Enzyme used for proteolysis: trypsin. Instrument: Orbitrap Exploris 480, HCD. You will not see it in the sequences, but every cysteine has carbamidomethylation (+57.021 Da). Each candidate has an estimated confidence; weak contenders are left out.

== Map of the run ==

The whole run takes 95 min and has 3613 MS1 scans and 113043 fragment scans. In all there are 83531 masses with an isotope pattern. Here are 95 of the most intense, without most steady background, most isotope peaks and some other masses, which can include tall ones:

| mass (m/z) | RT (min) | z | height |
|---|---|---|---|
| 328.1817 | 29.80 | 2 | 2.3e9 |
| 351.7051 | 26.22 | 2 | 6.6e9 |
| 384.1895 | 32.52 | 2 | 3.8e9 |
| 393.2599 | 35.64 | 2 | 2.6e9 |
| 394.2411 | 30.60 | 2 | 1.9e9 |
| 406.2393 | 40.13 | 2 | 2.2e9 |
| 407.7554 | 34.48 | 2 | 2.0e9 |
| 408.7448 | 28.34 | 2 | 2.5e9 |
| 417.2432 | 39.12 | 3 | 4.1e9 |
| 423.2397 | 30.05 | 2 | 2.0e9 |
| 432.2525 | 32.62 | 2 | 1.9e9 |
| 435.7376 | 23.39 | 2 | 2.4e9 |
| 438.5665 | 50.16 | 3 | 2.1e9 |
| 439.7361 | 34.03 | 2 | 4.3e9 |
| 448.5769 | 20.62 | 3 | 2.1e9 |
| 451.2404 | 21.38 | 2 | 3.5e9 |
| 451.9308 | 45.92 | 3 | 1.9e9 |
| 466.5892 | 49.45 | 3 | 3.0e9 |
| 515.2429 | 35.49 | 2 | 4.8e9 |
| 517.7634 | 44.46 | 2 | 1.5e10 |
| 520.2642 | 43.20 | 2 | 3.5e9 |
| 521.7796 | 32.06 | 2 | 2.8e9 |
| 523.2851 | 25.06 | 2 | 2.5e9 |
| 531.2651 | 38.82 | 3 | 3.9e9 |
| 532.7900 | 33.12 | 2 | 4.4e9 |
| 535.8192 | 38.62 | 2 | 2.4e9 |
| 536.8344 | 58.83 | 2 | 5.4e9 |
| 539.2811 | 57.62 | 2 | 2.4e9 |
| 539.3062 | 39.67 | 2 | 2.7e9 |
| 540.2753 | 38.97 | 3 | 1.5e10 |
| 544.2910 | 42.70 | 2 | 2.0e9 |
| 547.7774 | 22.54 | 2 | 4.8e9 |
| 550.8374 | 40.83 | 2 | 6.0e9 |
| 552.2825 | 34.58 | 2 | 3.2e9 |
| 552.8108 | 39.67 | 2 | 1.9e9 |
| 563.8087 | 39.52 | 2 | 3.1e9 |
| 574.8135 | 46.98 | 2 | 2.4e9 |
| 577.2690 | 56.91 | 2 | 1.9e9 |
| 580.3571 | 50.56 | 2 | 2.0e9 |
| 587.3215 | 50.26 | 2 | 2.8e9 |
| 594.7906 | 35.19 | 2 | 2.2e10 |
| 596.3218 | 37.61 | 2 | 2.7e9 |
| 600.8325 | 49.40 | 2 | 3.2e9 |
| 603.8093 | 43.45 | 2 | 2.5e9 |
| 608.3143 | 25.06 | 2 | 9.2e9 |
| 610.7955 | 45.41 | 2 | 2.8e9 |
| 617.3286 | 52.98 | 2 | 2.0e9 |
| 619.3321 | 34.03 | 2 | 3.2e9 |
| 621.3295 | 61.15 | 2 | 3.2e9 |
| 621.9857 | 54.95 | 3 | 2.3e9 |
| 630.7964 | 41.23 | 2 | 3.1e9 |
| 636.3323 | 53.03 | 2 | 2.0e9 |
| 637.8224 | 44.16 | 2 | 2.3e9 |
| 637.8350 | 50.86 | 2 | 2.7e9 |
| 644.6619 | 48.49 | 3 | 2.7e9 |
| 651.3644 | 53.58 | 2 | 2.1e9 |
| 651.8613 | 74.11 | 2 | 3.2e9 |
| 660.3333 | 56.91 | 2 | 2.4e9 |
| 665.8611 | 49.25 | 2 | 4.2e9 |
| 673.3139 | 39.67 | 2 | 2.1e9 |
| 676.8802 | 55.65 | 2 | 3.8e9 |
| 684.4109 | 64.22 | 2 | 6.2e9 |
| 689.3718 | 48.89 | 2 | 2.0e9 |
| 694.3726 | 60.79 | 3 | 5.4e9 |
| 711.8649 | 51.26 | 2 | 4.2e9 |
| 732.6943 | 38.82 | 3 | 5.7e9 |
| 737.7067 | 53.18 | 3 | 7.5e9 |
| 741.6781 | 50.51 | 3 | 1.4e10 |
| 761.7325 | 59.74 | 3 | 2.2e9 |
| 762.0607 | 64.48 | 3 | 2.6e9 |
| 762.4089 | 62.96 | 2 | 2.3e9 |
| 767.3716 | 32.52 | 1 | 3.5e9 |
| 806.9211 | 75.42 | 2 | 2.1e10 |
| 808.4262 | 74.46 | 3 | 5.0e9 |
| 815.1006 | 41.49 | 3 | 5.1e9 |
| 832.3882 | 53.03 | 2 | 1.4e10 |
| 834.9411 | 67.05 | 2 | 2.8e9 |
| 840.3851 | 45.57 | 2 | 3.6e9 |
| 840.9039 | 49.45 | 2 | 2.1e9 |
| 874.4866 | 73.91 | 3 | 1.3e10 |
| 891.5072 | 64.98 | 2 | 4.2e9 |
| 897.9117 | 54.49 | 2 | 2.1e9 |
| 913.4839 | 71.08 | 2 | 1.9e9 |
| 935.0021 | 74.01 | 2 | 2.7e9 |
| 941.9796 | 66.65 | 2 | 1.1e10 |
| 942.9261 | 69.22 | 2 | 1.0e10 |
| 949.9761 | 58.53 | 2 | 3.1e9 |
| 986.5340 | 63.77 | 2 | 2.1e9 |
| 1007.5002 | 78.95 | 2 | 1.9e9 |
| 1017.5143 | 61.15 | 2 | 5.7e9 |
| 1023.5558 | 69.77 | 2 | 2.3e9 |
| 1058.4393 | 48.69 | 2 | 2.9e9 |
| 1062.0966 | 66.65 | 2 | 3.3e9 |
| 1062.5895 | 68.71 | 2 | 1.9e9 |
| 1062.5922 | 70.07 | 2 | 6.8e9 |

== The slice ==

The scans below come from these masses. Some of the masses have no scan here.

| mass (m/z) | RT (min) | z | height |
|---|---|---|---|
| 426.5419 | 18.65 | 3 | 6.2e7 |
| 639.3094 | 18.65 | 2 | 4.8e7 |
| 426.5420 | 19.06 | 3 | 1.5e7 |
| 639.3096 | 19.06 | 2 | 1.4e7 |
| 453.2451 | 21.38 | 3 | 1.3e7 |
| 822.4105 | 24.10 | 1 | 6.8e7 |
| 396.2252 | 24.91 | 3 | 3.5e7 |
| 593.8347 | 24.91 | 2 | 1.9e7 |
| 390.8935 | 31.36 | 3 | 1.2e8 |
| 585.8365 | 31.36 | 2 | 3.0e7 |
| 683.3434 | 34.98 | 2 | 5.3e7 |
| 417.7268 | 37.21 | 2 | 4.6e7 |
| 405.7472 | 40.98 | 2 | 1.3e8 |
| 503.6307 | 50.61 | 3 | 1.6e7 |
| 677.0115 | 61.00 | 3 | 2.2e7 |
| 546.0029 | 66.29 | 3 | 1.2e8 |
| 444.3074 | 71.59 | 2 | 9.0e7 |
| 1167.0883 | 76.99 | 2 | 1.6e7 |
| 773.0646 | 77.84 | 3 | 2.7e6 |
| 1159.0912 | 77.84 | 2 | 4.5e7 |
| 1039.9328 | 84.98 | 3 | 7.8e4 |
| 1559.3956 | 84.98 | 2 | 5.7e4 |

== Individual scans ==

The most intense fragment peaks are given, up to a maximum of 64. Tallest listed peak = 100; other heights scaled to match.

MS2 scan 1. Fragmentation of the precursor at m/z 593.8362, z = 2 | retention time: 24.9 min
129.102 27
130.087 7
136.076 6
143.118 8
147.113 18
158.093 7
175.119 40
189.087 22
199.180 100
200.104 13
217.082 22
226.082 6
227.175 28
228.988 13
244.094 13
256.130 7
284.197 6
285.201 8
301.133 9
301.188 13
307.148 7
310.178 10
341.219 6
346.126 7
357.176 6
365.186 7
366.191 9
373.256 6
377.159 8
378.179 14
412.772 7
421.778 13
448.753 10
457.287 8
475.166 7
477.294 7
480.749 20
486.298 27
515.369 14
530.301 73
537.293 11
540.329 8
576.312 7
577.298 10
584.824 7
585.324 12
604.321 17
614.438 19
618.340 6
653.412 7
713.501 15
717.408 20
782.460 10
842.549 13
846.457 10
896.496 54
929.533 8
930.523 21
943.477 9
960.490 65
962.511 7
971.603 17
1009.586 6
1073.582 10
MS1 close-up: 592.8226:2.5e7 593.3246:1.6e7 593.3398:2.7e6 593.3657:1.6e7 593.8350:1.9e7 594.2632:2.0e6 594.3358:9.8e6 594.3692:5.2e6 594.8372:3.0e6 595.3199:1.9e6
Assigned peaks: 147.11 [y1 +K], 301.19 [y3 +PG], 457.29 [y4 +R], 604.32 [y5 +M[Oxidation]], 717.41 [y6 +L], 846.46 [y7 +E], 960.49 [y8 +N], 480.75 [y8++], 1073.58 [y9 +I], 537.29 [y9++], 227.18 [b2 +LI], 341.22 [b3 +N], 129.10 [y1-H2O], 130.09 [y1-NH3], 540.33 [y5-CH4SO], 653.41 [y6-CH4SO], 896.50 [y8-CH4SO], 943.48 [y8-NH3], 448.75 [y8-CH4SO++], 1009.59 [y9-CH4SO], 199.18 [a2], 584.82 [p-H2O++], 585.32 [p-NH3++], 357.18 [internal INE]
Candidate: LINELM[Oxidation]RPGK (prob. 0.99)

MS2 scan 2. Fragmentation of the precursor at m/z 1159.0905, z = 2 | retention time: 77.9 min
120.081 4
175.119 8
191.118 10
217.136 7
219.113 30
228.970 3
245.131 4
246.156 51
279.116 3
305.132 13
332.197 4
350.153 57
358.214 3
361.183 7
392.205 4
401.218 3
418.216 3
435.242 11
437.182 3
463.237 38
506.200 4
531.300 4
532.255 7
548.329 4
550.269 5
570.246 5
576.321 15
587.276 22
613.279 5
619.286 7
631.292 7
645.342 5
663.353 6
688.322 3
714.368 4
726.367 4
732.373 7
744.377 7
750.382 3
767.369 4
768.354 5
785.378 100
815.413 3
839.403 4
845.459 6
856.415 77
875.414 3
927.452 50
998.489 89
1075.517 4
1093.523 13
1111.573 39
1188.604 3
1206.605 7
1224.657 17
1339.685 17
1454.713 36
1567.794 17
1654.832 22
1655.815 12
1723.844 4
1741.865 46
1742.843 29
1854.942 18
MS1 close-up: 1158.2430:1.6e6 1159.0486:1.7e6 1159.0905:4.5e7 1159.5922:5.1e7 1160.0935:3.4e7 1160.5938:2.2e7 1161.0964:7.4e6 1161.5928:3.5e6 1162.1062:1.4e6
Assigned peaks: 175.12 [y1 +R], 246.16 [y2 +A], 361.18 [y3 +D], 587.28 [y5 +PE], 688.32 [y6 +T], 785.38 [y7 +P], 856.42 [y8 +A], 927.45 [y9 +A], 998.49 [y10 +A], 1111.57 [y11 +L], 1224.66 [y12 +L], 1339.69 [y13 +D], 1454.71 [y14 +D], 1567.79 [y15 +L], 1654.83 [y16 +S], 1741.87 [y17 +S], 1854.94 [y18 +I], 219.11 [b2 +AF], 350.15 [b3 +M], 463.24 [b4 +I], 576.32 [b5 +I], 663.35 [b6 +S], 750.38 [b7 +S], 1093.52 [b10 +LDD], 1206.61 [b11 +L], 570.25 [y5-NH3], 767.37 [y7-H2O], 768.35 [y7-NH3], 1723.84 [y17-H2O], 645.34 [b6-H2O], 732.37 [b7-H2O], 845.46 [b8-H2O], 1075.52 [b10-H2O], 1188.60 [b11-H2O], 191.12 [a2], 435.24 [a4], 548.33 [a5], 217.14 [internal MI-CO], 245.13 [internal MI], 279.12 [internal FM], 358.21 [internal MII], 120.08 [Imm-F]
Candidate: AFMIISSLDDLLAAAPTPEDAR (prob. 0.99)

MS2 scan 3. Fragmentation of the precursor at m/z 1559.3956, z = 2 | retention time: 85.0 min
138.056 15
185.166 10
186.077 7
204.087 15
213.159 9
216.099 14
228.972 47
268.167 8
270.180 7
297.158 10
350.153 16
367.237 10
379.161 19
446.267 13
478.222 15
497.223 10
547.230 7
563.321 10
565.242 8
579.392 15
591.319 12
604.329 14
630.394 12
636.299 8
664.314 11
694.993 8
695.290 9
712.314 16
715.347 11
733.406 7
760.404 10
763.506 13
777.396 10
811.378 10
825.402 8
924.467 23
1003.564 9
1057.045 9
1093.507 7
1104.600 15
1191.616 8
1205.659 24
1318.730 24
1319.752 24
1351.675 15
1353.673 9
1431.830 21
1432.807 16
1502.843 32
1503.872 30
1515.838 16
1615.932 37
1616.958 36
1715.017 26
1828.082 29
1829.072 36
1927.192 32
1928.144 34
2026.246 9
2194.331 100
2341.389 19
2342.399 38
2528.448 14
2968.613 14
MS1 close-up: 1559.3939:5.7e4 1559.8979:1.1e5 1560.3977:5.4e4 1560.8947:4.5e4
Assigned peaks: 446.27 [y4], 630.39 [y6 +AL], 1003.56 [y9 +MIE], 1104.60 [y10 +T], 1205.66 [y11 +T], 1318.73 [y12 +L], 1431.83 [y13 +L], 1715.02 [y16 +VIA], 1828.08 [y17 +L], 1927.19 [y18 +V], 2026.25 [y19 +V], 2194.33 [y21 +PA], 2341.39 [y22 +F], 213.16 [b2 +IV], 591.32 [b5 +SQY], 777.40 [b6 +W], 924.47 [b7 +F], 1191.62 [b10 +PAV], 1502.84 [b13 +VLV], 1615.93 [b14 +I], 185.17 [a2], 563.32 [a5], 216.10 [internal SQ], 268.17 [internal PAV], 270.18 [internal AVV], 350.15 [internal YW], 367.24 [internal PAVV], 379.16 [internal SQY], 497.22 [internal YWF], 565.24 [internal SQYW], 579.39 [internal PAVVLV], 1829.07 [y17 iso1], 2342.40 [y22 iso1]
Candidate: IVSQYWFPAVVLVIALLTTMIEALSLAR (prob. 0.99)

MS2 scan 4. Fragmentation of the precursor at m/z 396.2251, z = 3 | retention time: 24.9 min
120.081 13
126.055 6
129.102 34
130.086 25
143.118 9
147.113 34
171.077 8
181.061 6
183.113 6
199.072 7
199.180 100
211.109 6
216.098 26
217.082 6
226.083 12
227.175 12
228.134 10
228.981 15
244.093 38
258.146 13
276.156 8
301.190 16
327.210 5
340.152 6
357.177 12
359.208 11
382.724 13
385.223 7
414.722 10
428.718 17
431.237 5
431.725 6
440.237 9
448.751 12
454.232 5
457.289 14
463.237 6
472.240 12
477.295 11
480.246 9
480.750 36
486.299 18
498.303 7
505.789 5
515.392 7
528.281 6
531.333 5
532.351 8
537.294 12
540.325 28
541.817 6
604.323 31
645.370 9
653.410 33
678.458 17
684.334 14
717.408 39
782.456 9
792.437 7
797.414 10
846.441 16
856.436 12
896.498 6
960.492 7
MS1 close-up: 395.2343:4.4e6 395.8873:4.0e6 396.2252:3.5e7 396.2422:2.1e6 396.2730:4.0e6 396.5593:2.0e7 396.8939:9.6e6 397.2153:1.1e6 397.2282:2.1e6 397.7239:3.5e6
The same neutral mass as scan 1, at another charge and at about the same time. Recurring here: scan 1's y1, y3, y4, y5, y6, y8, y8++ and y9++.
Assigned peaks: 147.11 [y1 +K], 301.19 [y3 +PG], 457.29 [y4 +R], 604.32 [y5 +M[Oxidation]], 717.41 [y6 +L], 359.21 [y6++], 960.49 [y8 +NE], 480.75 [y8++], 537.29 [y9++ +I], 227.18 [b2 +LI], 129.10 [y1-H2O], 130.09 [y1-NH3], 540.33 [y5-CH4SO], 653.41 [y6-CH4SO], 327.21 [y6-CH4SO++], 782.46 [y7-CH4SO], 414.72 [y7-H2O++], 896.50 [y8-CH4SO], 448.75 [y8-CH4SO++], 472.24 [y8-NH3++], 199.18 [a2], 216.10 [internal NE-CO], 226.08 [internal NE-H2O], 228.13 [internal IN], 244.09 [internal NE], 357.18 [internal INE]
Candidate: LINELM[Oxidation]RPGK (prob. 0.99)

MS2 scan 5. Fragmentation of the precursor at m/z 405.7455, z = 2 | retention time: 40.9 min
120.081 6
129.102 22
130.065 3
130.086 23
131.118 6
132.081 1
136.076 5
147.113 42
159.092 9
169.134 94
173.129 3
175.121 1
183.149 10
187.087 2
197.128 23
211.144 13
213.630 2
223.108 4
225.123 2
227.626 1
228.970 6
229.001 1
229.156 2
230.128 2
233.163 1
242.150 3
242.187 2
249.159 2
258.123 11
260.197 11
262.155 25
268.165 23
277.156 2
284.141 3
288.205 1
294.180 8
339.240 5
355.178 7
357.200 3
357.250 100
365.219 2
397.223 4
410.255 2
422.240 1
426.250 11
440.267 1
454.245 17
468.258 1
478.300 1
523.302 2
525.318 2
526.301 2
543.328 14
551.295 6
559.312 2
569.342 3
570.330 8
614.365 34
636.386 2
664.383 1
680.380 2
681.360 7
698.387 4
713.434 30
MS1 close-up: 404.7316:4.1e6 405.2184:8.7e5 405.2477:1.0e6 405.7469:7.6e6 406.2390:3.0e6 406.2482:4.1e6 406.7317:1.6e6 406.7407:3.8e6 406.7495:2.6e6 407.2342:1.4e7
Assigned peaks: 147.11 [y1 +K], 260.20 [y2 +L], 357.25 [y3 +P], 543.33 [y4 +W], 614.37 [y5 +A], 713.43 [y6 +V], 197.13 [b2 +PV], 268.17 [b3 +A], 454.25 [b4 +W], 551.30 [b5 +P], 664.38 [b6 +L], 129.10 [y1-H2O], 130.09 [y1-NH3], 242.19 [y2-H2O], 339.24 [y3-H2O], 525.32 [y4-H2O], 526.30 [y4-NH3], 169.13 [a2], 426.25 [a4], 523.30 [a5], 636.39 [a6], 183.15 [internal PL-CO], 211.14 [internal PL], 230.13 [internal AW-CO], 258.12 [internal AW], 284.14 [internal WP], 355.18 [internal AWP], 397.22 [internal WPL], 468.26 [internal AWPL], 159.09 [Imm-W]
Candidate: PVAWPLK (prob. 0.99)

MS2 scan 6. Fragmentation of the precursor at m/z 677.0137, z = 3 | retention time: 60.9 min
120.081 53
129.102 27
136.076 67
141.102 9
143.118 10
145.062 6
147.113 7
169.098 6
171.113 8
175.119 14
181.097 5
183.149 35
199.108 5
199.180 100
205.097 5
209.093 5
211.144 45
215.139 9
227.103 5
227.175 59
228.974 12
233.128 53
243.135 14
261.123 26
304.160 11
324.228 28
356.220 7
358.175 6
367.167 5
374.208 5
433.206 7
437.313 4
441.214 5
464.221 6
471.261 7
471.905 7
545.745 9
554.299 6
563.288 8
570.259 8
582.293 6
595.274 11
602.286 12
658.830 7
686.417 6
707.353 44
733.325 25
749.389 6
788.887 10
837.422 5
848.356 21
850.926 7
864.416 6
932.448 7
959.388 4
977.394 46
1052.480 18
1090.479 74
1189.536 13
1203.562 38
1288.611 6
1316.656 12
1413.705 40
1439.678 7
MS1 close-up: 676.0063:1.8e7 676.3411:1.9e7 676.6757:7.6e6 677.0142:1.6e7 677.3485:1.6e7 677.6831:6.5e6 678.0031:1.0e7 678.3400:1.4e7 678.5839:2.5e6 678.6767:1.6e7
Assigned peaks: none
Candidate: unassigned

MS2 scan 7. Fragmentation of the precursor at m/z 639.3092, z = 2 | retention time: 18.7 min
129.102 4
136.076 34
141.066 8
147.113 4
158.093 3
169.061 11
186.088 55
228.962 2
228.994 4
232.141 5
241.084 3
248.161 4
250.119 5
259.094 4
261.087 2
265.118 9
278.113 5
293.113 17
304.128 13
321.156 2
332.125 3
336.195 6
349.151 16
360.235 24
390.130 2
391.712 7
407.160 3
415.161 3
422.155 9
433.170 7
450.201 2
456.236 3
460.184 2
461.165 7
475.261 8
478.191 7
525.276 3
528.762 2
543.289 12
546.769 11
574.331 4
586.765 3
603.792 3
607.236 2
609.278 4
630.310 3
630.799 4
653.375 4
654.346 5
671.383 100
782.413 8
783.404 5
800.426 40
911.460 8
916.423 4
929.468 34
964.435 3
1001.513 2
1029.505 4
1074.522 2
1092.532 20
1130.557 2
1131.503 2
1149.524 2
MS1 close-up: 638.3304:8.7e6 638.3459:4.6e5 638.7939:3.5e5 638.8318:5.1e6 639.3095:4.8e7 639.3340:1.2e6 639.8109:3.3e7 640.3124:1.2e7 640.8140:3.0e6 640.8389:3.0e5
Assigned peaks: 147.11 [y1 +K], 360.24 [y3 +GR], 475.26 [y4 +D], 574.33 [y5 +V], 671.38 [y6 +P], 336.20 [y6++], 800.43 [y7 +E], 929.47 [y8 +E], 1092.53 [y9 +Y], 546.77 [y9++], 603.79 [y10++ +N], 186.09 [b2 +AN], 349.15 [b3 +Y], 478.19 [b4 +E], 607.24 [b5 +E], 1131.50 [b10], 129.10 [y1-H2O], 653.38 [y6-H2O], 782.41 [y7-H2O], 783.40 [y7-NH3], 391.71 [y7-H2O++], 911.46 [y8-H2O], 456.24 [y8-H2O++], 1074.52 [y9-H2O], 169.06 [b2-NH3], 332.13 [b3-NH3], 460.18 [b4-H2O], 461.17 [b4-NH3], 158.09 [a2], 321.16 [a3], 450.20 [a4], 630.31 [p-H2O++], 630.80 [p-NH3++], 241.08 [internal EE-H2O], 250.12 [internal NY-CO], 259.09 [internal EE], 265.12 [internal YE-CO], 278.11 [internal NY], 293.11 [internal YE], 422.16 [internal YEE], 525.28 [internal PVDGR], 136.08 [Imm-Y]
Candidate: ANYEEPVDGRK (prob. 0.99)

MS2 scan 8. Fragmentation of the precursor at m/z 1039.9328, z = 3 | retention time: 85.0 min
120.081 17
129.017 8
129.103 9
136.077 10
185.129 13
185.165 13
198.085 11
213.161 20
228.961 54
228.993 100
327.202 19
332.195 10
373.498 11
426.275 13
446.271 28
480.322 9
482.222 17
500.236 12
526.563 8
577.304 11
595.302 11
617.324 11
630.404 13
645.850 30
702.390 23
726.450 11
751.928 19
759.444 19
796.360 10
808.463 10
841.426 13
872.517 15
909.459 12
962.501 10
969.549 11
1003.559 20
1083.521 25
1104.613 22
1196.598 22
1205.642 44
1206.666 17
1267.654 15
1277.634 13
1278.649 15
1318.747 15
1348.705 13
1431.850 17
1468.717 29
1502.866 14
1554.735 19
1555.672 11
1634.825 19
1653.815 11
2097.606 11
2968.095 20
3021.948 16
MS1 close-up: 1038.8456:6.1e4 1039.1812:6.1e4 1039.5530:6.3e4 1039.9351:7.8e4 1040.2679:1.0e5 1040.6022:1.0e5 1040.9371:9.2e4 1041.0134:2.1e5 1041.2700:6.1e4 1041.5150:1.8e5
Same neutral mass as scan 3, in a different charge state and at about the same time. The peaks in common include that scan's b13, y4, y6, y9, y10, y11, y12 and y13.
Assigned peaks: 446.27 [y4], 630.40 [y6 +AL], 759.44 [y7 +E], 872.52 [y8 +I], 1003.56 [y9 +M], 1104.61 [y10 +T], 1205.64 [y11 +T], 1318.75 [y12 +L], 1431.85 [y13 +L], 751.93 [y14++ +A], 808.46 [y15++ +I], 213.16 [b2 +IV], 1502.87 [b13], 185.17 [a2], 480.32 [internal PAVVL], 120.08 [Imm-F], 136.08 [Imm-Y]
Candidate: IVSQYWFPAVVLVIALLTTMIEALSLAR (prob. 0.90)

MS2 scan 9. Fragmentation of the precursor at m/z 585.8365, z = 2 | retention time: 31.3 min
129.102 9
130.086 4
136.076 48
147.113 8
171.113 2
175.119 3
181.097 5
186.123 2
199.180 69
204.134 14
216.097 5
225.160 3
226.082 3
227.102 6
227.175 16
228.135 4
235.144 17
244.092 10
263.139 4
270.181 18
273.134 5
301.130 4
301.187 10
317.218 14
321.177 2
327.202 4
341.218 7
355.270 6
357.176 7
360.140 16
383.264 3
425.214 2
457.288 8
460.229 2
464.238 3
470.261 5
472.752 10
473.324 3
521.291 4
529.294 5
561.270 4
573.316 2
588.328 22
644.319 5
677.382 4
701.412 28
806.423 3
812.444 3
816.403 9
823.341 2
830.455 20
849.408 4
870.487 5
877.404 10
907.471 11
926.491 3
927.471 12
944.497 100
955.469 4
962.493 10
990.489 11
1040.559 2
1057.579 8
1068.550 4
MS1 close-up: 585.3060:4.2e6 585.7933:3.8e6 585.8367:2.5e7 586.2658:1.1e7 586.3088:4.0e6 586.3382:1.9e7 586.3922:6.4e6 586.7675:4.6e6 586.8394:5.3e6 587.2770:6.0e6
Compared with scan 4, this peptide measures about 16.00 Da lighter. Recurring here: that scan's b2, y1, y3 and y4. Moved by the same mass, divided by the ion's charge: that scan's y5 to 588.33, y6 to 701.41, y8 to 944.50, y8++ to 472.75, y9++ to 529.29.
Assigned peaks: 147.11 [y1 +K], 204.13 [y2 +G], 301.19 [y3 +P], 457.29 [y4 +R], 588.33 [y5 +M], 701.41 [y6 +L], 830.46 [y7 +E], 944.50 [y8 +N], 472.75 [y8++], 1057.58 [y9 +I], 529.29 [y9++], 227.18 [b2 +LI], 341.22 [b3 +N], 470.26 [b4 +E], 870.49 [b7 +LMR], 129.10 [y1-H2O], 130.09 [y1-NH3], 186.12 [y2-H2O], 812.44 [y7-H2O], 926.49 [y8-H2O], 927.47 [y8-NH3], 464.24 [y8-NH3++], 1040.56 [y9-NH3], 199.18 [a2], 216.10 [internal NE-CO], 226.08 [internal NE-H2O], 228.14 [internal IN], 244.09 [internal NE], 357.18 [internal INE]
Candidate: LINELMRPGK (prob. 0.99)

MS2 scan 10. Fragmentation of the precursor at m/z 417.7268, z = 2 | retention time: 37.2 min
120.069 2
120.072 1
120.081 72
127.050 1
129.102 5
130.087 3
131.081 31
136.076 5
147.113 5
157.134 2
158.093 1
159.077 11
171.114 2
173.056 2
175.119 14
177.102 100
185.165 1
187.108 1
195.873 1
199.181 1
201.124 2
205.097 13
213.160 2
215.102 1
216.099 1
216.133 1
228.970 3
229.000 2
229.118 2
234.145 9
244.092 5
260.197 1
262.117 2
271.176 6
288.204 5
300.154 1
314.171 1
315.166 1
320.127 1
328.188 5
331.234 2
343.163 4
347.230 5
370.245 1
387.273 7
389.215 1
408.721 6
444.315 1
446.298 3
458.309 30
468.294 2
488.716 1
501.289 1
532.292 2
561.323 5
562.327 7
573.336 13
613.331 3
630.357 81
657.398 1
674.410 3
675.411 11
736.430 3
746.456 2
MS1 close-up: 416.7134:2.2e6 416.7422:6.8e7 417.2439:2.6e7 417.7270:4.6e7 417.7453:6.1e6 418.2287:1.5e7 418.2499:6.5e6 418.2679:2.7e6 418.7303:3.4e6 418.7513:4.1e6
Assigned peaks: 175.12 [y1 +R], 288.20 [y2 +L], 387.27 [y3 +V], 458.31 [y4 +A], 573.34 [y5 +D], 630.36 [y6 +G], 389.22 [y7++ +F], 205.10 [b2 +GF], 262.12 [b3 +G], 158.09 [y1-NH3], 271.18 [y2-NH3], 370.25 [y3-NH3], 613.33 [y6-NH3], 177.10 [a2], 408.72 [p-H2O++], 171.11 [internal AV], 173.06 [internal GD], 185.17 [internal VL-CO], 213.16 [internal VL], 244.09 [internal GDA], 320.13 [internal FGD], 343.16 [internal GDAV], 120.08 [Imm-F]
Candidate: GFGDAVLR (prob. 0.99)

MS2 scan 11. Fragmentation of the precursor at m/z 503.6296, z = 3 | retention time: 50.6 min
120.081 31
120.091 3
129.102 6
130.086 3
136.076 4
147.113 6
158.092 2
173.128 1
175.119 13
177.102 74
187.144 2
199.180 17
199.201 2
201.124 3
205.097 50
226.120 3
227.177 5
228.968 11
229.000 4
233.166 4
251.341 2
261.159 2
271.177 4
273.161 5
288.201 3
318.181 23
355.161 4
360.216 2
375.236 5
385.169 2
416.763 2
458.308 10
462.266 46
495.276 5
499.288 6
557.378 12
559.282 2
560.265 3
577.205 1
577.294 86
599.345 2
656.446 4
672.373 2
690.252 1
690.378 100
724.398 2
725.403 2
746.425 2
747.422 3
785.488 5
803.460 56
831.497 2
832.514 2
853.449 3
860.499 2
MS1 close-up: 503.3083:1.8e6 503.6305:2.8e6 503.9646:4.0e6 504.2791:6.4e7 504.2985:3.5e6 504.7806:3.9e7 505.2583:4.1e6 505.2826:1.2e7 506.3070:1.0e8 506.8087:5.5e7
Assigned peaks: 175.12 [y1 +R], 288.20 [y2 +L], 458.31 [y4 +GL], 557.38 [y5 +V], 656.45 [y6 +V], 785.49 [y7 +E], 375.24 [y10+++ +IPQ], 499.29 [b4], 724.40 [b6 +PQ], 853.45 [b7 +E], 158.09 [y1-NH3], 271.18 [y2-NH3], 120.08 [b2-H2O++]
Candidate: KQEIPQEVVGLLR (prob. 0.90)

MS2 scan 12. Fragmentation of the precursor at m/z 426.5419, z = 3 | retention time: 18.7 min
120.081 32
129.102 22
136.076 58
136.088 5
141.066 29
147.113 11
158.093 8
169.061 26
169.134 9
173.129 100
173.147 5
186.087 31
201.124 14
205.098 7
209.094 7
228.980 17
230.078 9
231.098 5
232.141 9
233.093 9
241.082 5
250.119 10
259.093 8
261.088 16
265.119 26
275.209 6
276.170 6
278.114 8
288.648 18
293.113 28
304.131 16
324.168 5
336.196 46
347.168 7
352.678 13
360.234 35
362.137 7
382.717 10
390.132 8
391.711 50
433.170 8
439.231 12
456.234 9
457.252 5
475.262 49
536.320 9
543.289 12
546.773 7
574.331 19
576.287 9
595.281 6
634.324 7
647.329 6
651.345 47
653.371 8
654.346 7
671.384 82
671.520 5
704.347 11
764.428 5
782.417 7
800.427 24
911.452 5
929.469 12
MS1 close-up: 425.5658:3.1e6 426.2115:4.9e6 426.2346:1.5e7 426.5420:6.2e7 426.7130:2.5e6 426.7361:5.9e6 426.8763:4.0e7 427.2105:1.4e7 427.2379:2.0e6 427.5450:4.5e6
The same neutral mass as scan 7, at another charge and at about the same time. Recurring here: that scan's y3, y4, y5, y6, y6++, y7, y8 and y9++.
Assigned peaks: 147.11 [y1 +K], 360.23 [y3 +GR], 475.26 [y4 +D], 574.33 [y5 +V], 671.38 [y6 +P], 336.20 [y6++], 800.43 [y7 +E], 929.47 [y8 +E], 546.77 [y9++ +Y], 186.09 [b2 +AN], 129.10 [y1-H2O], 457.25 [y4-H2O], 653.37 [y6-H2O], 782.42 [y7-H2O], 391.71 [y7-H2O++], 911.45 [y8-H2O], 456.23 [y8-H2O++], 595.28 [y10-NH3++], 169.06 [b2-NH3], 158.09 [a2], 231.10 [internal EE-CO], 241.08 [internal EE-H2O], 250.12 [internal NY-CO], 259.09 [internal EE], 265.12 [internal YE-CO], 278.11 [internal NY], 293.11 [internal YE], 136.08 [Imm-Y]
Candidate: ANYEEPVDGRK (prob. 0.99)

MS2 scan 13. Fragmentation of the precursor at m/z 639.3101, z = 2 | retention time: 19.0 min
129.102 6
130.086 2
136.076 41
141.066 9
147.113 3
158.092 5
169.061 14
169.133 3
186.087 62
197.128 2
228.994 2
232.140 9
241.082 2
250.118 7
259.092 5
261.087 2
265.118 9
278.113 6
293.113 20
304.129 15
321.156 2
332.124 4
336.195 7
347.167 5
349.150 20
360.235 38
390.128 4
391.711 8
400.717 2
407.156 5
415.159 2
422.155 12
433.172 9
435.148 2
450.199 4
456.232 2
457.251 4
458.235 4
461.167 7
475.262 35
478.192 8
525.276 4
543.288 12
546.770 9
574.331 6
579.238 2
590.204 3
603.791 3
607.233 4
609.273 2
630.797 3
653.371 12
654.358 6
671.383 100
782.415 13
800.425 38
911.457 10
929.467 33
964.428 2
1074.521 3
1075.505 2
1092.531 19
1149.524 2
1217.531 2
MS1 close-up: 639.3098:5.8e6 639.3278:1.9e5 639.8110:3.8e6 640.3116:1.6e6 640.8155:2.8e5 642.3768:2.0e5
Same neutral mass as scan 12, at another charge and at about the same time. Recurring here: scan 12's y3, y4, y5, y6, y6++, y7, y8 and y9++.
Assigned peaks: 147.11 [y1 +K], 360.24 [y3 +GR], 475.26 [y4 +D], 574.33 [y5 +V], 671.38 [y6 +P], 336.20 [y6++], 800.43 [y7 +E], 400.72 [y7++], 929.47 [y8 +E], 1092.53 [y9 +Y], 546.77 [y9++], 603.79 [y10++ +N], 186.09 [b2 +AN], 349.15 [b3 +Y], 478.19 [b4 +E], 607.23 [b5 +E], 129.10 [y1-H2O], 130.09 [y1-NH3], 457.25 [y4-H2O], 458.24 [y4-NH3], 653.37 [y6-H2O], 654.36 [y6-NH3], 782.42 [y7-H2O], 391.71 [y7-H2O++], 911.46 [y8-H2O], 456.23 [y8-H2O++], 1074.52 [y9-H2O], 1075.51 [y9-NH3], 169.06 [b2-NH3], 332.12 [b3-NH3], 461.17 [b4-NH3], 590.20 [b5-NH3], 158.09 [a2], 321.16 [a3], 450.20 [a4], 579.24 [a5], 630.80 [p-NH3++], 169.13 [internal PV-CO], 197.13 [internal PV], 241.08 [internal EE-H2O], 250.12 [internal NY-CO], 259.09 [internal EE], 265.12 [internal YE-CO], 278.11 [internal NY], 293.11 [internal YE], 407.16 [internal NYE], 422.16 [internal YEE], 525.28 [internal PVDGR], 136.08 [Imm-Y]
Candidate: ANYEEPVDGRK (prob. 0.99)

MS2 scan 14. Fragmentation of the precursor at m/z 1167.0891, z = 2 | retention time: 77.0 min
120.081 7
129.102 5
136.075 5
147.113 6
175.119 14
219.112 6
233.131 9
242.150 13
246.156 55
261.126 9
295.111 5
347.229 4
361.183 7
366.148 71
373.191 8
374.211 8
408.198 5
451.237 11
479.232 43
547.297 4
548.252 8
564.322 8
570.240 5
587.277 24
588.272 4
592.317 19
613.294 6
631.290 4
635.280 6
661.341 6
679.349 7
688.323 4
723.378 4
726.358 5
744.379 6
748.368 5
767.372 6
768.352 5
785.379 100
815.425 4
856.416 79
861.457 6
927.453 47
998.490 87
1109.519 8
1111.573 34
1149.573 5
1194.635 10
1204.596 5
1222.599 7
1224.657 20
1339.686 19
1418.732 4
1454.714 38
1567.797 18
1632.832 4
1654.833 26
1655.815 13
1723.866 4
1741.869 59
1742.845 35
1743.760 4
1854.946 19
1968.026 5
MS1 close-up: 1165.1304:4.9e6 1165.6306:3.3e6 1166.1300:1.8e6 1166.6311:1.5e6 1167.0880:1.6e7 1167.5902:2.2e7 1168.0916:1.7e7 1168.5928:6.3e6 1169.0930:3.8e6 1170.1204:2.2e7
Relative to scan 2, the neutral mass is about 16.00 Da heavier. Recurring here: scan 2's y11, y12, y13, y14, y15, y16, y17 and y18. Moved by the same mass: that scan's b3 to 366.15, b4 to 479.23, b5 to 592.32, b6 to 679.35, b10 to 1109.52.
Assigned peaks: 175.12 [y1 +R], 246.16 [y2 +A], 361.18 [y3 +D], 587.28 [y5 +PE], 688.32 [y6 +T], 785.38 [y7 +P], 856.42 [y8 +A], 927.45 [y9 +A], 998.49 [y10 +A], 1111.57 [y11 +L], 1224.66 [y12 +L], 1339.69 [y13 +D], 1454.71 [y14 +D], 1567.80 [y15 +L], 1654.83 [y16 +S], 1741.87 [y17 +S], 1854.95 [y18 +I], 1968.03 [y19 +I], 219.11 [b2 +AF], 366.15 [b3 +M[Oxidation]], 479.23 [b4 +I], 592.32 [b5 +I], 679.35 [b6 +S], 1109.52 [b10], 1222.60 [b11 +L], 767.37 [y7-H2O], 768.35 [y7-NH3], 661.34 [b6-H2O], 748.37 [b7-H2O], 861.46 [b8-H2O], 1204.60 [b11-H2O], 451.24 [a4], 564.32 [a5], 233.13 [internal M[Oxidation]I-CO], 261.13 [internal M[Oxidation]I], 295.11 [internal FM[Oxidation]], 374.21 [internal M[Oxidation]II], 408.20 [internal FM[Oxidation]I], 120.08 [Imm-F]
Candidate: AFM[Oxidation]IISSLDDLLAAAPTPEDAR (prob. 0.99)

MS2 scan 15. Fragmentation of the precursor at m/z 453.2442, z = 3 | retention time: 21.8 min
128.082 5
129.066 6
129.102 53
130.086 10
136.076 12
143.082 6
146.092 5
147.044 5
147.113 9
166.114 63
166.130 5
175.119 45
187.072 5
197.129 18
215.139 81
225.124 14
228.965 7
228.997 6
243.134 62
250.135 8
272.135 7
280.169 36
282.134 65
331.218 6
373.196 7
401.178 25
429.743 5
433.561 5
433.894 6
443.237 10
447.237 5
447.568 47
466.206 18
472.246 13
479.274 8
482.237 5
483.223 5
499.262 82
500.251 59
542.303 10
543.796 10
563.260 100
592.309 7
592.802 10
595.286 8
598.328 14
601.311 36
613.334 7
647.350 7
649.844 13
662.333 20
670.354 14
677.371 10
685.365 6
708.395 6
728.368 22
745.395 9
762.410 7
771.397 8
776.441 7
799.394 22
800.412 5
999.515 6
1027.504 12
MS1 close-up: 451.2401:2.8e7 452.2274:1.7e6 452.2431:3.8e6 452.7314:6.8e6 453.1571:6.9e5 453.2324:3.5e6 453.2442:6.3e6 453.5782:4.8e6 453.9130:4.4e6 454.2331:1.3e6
Assigned peaks: 175.12 [y1 +R], 331.22 [y2 +R], 166.11 [y2++], 280.17 [y4++ +VE], 745.40 [y6 +GE], 373.20 [y6++], 429.74 [y7++ +I], 479.27 [y8++ +V], 543.80 [y9++ +E], 601.31 [y10++ +D], 272.14 [b2 +RD], 401.18 [b3 +E], 500.25 [b4 +V], 613.33 [b5 +I], 670.35 [b6 +G], 799.39 [b7 +E], 1027.50 [b9 +VE], 592.31 [b10++ +R], 443.24 [y3-NH3], 542.30 [y4-NH3], 728.37 [y6-NH3], 592.80 [y10-NH3++], 482.24 [b4-H2O], 483.22 [b4-NH3], 771.40 [a7], 999.52 [a9], 447.24 [p-H2O+++], 447.57 [p-NH3+++], 187.07 [internal GE]
Candidate: RDEVIGEVERR (prob. 0.99)

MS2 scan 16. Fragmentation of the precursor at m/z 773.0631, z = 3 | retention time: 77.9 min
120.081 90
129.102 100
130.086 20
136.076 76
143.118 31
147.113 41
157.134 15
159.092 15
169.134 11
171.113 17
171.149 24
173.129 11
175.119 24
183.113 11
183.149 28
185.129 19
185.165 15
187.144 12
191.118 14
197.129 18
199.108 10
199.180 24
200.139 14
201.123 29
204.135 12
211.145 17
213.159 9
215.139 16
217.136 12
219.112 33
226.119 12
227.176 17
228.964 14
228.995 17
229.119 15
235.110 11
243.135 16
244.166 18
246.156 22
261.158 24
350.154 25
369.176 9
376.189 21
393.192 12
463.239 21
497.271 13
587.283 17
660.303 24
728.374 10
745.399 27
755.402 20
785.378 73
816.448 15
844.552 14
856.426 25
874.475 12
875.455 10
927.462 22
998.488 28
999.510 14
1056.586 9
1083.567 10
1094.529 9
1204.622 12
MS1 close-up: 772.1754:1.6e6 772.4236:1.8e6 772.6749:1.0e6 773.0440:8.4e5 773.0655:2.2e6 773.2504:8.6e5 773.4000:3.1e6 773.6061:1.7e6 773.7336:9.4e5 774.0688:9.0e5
Same neutral mass as scan 2, in a different charge state and at about the same time. Recurring here: scan 2's b4, y1, y2, y5, y7, y8, y9 and y10.
Assigned peaks: 175.12 [y1 +R], 246.16 [y2 +A], 587.28 [y5 +PED], 785.38 [y7 +PT], 393.19 [y7++], 856.43 [y8 +A], 927.46 [y9 +A], 998.49 [y10 +A], 219.11 [b2 +AF], 350.15 [b3 +M], 463.24 [b4 +I], 1094.53 [y11-NH3], 191.12 [a2], 120.08 [Imm-F]
Candidate: AFMIISSLDDLLAAAPTPEDAR (prob. 0.90)

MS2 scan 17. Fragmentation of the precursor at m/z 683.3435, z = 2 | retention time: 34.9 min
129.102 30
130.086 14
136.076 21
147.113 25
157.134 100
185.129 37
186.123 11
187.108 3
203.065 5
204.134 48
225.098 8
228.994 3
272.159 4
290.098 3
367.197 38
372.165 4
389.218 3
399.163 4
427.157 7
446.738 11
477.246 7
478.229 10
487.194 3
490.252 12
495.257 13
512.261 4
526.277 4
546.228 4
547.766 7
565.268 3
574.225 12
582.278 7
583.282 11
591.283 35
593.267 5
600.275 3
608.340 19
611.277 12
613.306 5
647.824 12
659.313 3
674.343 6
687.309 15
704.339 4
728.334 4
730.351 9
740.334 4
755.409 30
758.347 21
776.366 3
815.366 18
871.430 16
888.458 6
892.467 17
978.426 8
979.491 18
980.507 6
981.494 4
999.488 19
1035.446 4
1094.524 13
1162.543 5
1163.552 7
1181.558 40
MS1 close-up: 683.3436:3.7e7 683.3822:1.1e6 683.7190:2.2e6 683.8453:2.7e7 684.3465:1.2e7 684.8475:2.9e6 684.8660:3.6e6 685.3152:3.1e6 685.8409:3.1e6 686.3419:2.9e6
Assigned peaks: none
Candidate: no confident match

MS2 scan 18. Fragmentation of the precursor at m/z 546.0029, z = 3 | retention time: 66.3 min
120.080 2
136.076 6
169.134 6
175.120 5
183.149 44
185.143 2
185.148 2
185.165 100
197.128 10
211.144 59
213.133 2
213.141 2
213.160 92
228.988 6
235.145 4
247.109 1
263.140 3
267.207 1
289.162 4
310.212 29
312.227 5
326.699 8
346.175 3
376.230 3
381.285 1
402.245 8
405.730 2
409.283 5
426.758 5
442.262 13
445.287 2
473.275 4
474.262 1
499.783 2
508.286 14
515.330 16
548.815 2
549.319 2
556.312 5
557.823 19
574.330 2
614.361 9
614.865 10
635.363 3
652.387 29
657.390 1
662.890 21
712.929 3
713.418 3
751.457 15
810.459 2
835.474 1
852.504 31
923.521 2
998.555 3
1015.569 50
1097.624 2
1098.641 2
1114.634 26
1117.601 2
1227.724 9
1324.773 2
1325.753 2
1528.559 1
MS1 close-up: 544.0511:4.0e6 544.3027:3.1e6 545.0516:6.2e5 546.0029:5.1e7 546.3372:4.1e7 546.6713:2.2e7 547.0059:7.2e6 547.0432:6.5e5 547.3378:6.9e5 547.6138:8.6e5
Assigned peaks: 175.12 [y1 +R], 289.16 [y2 +N], 402.25 [y3 +L], 515.33 [y4 +L], 652.39 [y5 +H], 326.70 [y5++], 751.46 [y6 +V], 376.23 [y6++], 852.50 [y7 +T], 426.76 [y7++], 1015.57 [y8 +Y], 508.29 [y8++], 1114.63 [y9 +V], 557.82 [y9++], 1227.72 [y10 +L], 614.36 [y10++], 1324.77 [y11 +P], 662.89 [y11++], 442.26 [y11+++], 213.16 [b2 +VI], 312.23 [b3 +V], 409.28 [b4 +P], 635.36 [y5-NH3], 835.47 [y7-NH3], 998.56 [y8-NH3], 1097.62 [y9-NH3], 548.82 [y9-H2O++], 185.17 [a2], 381.29 [a4], 169.13 [internal VP-CO], 183.15 [internal PL-CO], 197.13 [internal VP], 211.14 [internal PL], 235.15 [internal VY-CO], 263.14 [internal VY], 310.21 [internal IVP], 473.28 [internal PLVY], 136.08 [Imm-Y], 549.32 [y9-H2O++ iso1], 614.87 [y10++ iso1]
Candidate: VIVPLVYTVHLLNR (prob. 0.99)

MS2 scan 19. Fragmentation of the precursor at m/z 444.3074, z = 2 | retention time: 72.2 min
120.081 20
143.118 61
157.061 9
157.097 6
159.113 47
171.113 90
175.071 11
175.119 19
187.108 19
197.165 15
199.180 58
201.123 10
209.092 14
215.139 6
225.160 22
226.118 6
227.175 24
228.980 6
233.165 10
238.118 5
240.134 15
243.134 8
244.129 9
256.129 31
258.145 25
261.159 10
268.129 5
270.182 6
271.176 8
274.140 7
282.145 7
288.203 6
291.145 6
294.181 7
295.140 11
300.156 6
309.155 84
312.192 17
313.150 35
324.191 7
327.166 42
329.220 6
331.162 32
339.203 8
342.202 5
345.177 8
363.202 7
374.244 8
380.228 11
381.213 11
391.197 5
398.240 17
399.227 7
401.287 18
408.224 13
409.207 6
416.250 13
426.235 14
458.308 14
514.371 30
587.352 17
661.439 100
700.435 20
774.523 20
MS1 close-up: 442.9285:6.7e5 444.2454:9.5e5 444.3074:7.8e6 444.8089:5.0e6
Assigned peaks: 175.12 [y1 +R], 288.20 [y2 +L], 401.29 [y3 +L], 514.37 [y4 +I], 661.44 [y5 +F], 774.52 [y6 +L], 227.18 [b2 +IL], 374.24 [b3 +F], 271.18 [y2-NH3], 199.18 [a2], 120.08 [Imm-F]
Candidate: ILFILLR (prob. 0.95)

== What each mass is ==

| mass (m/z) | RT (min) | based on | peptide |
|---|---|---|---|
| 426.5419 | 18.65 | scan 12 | ANYEEPVDGRK |
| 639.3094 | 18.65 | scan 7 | ANYEEPVDGRK |
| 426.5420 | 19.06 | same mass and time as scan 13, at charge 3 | ANYEEPVDGRK |
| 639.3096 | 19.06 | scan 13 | ANYEEPVDGRK |
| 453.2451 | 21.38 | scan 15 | RDEVIGEVERR |
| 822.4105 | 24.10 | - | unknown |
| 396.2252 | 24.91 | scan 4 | LINELM[Oxidation]RPGK |
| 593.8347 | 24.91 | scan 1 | LINELM[Oxidation]RPGK |
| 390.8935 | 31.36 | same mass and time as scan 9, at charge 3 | LINELMRPGK |
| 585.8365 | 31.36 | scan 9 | LINELMRPGK |
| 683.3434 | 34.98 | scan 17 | unknown |
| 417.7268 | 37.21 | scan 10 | GFGDAVLR |
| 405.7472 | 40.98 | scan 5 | PVAWPLK |
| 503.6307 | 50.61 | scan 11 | KQEIPQEVVGLLR |
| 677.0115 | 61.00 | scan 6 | unknown |
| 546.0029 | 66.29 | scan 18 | VIVPLVYTVHLLNR |
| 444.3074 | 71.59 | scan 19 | ILFILLR |
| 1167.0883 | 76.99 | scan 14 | AFM[Oxidation]IISSLDDLLAAAPTPEDAR |
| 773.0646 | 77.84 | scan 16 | AFMIISSLDDLLAAAPTPEDAR |
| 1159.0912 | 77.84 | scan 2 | AFMIISSLDDLLAAAPTPEDAR |
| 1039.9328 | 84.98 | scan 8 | IVSQYWFPAVVLVIALLTTMIEALSLAR |
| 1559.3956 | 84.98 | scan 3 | IVSQYWFPAVVLVIALLTTMIEALSLAR |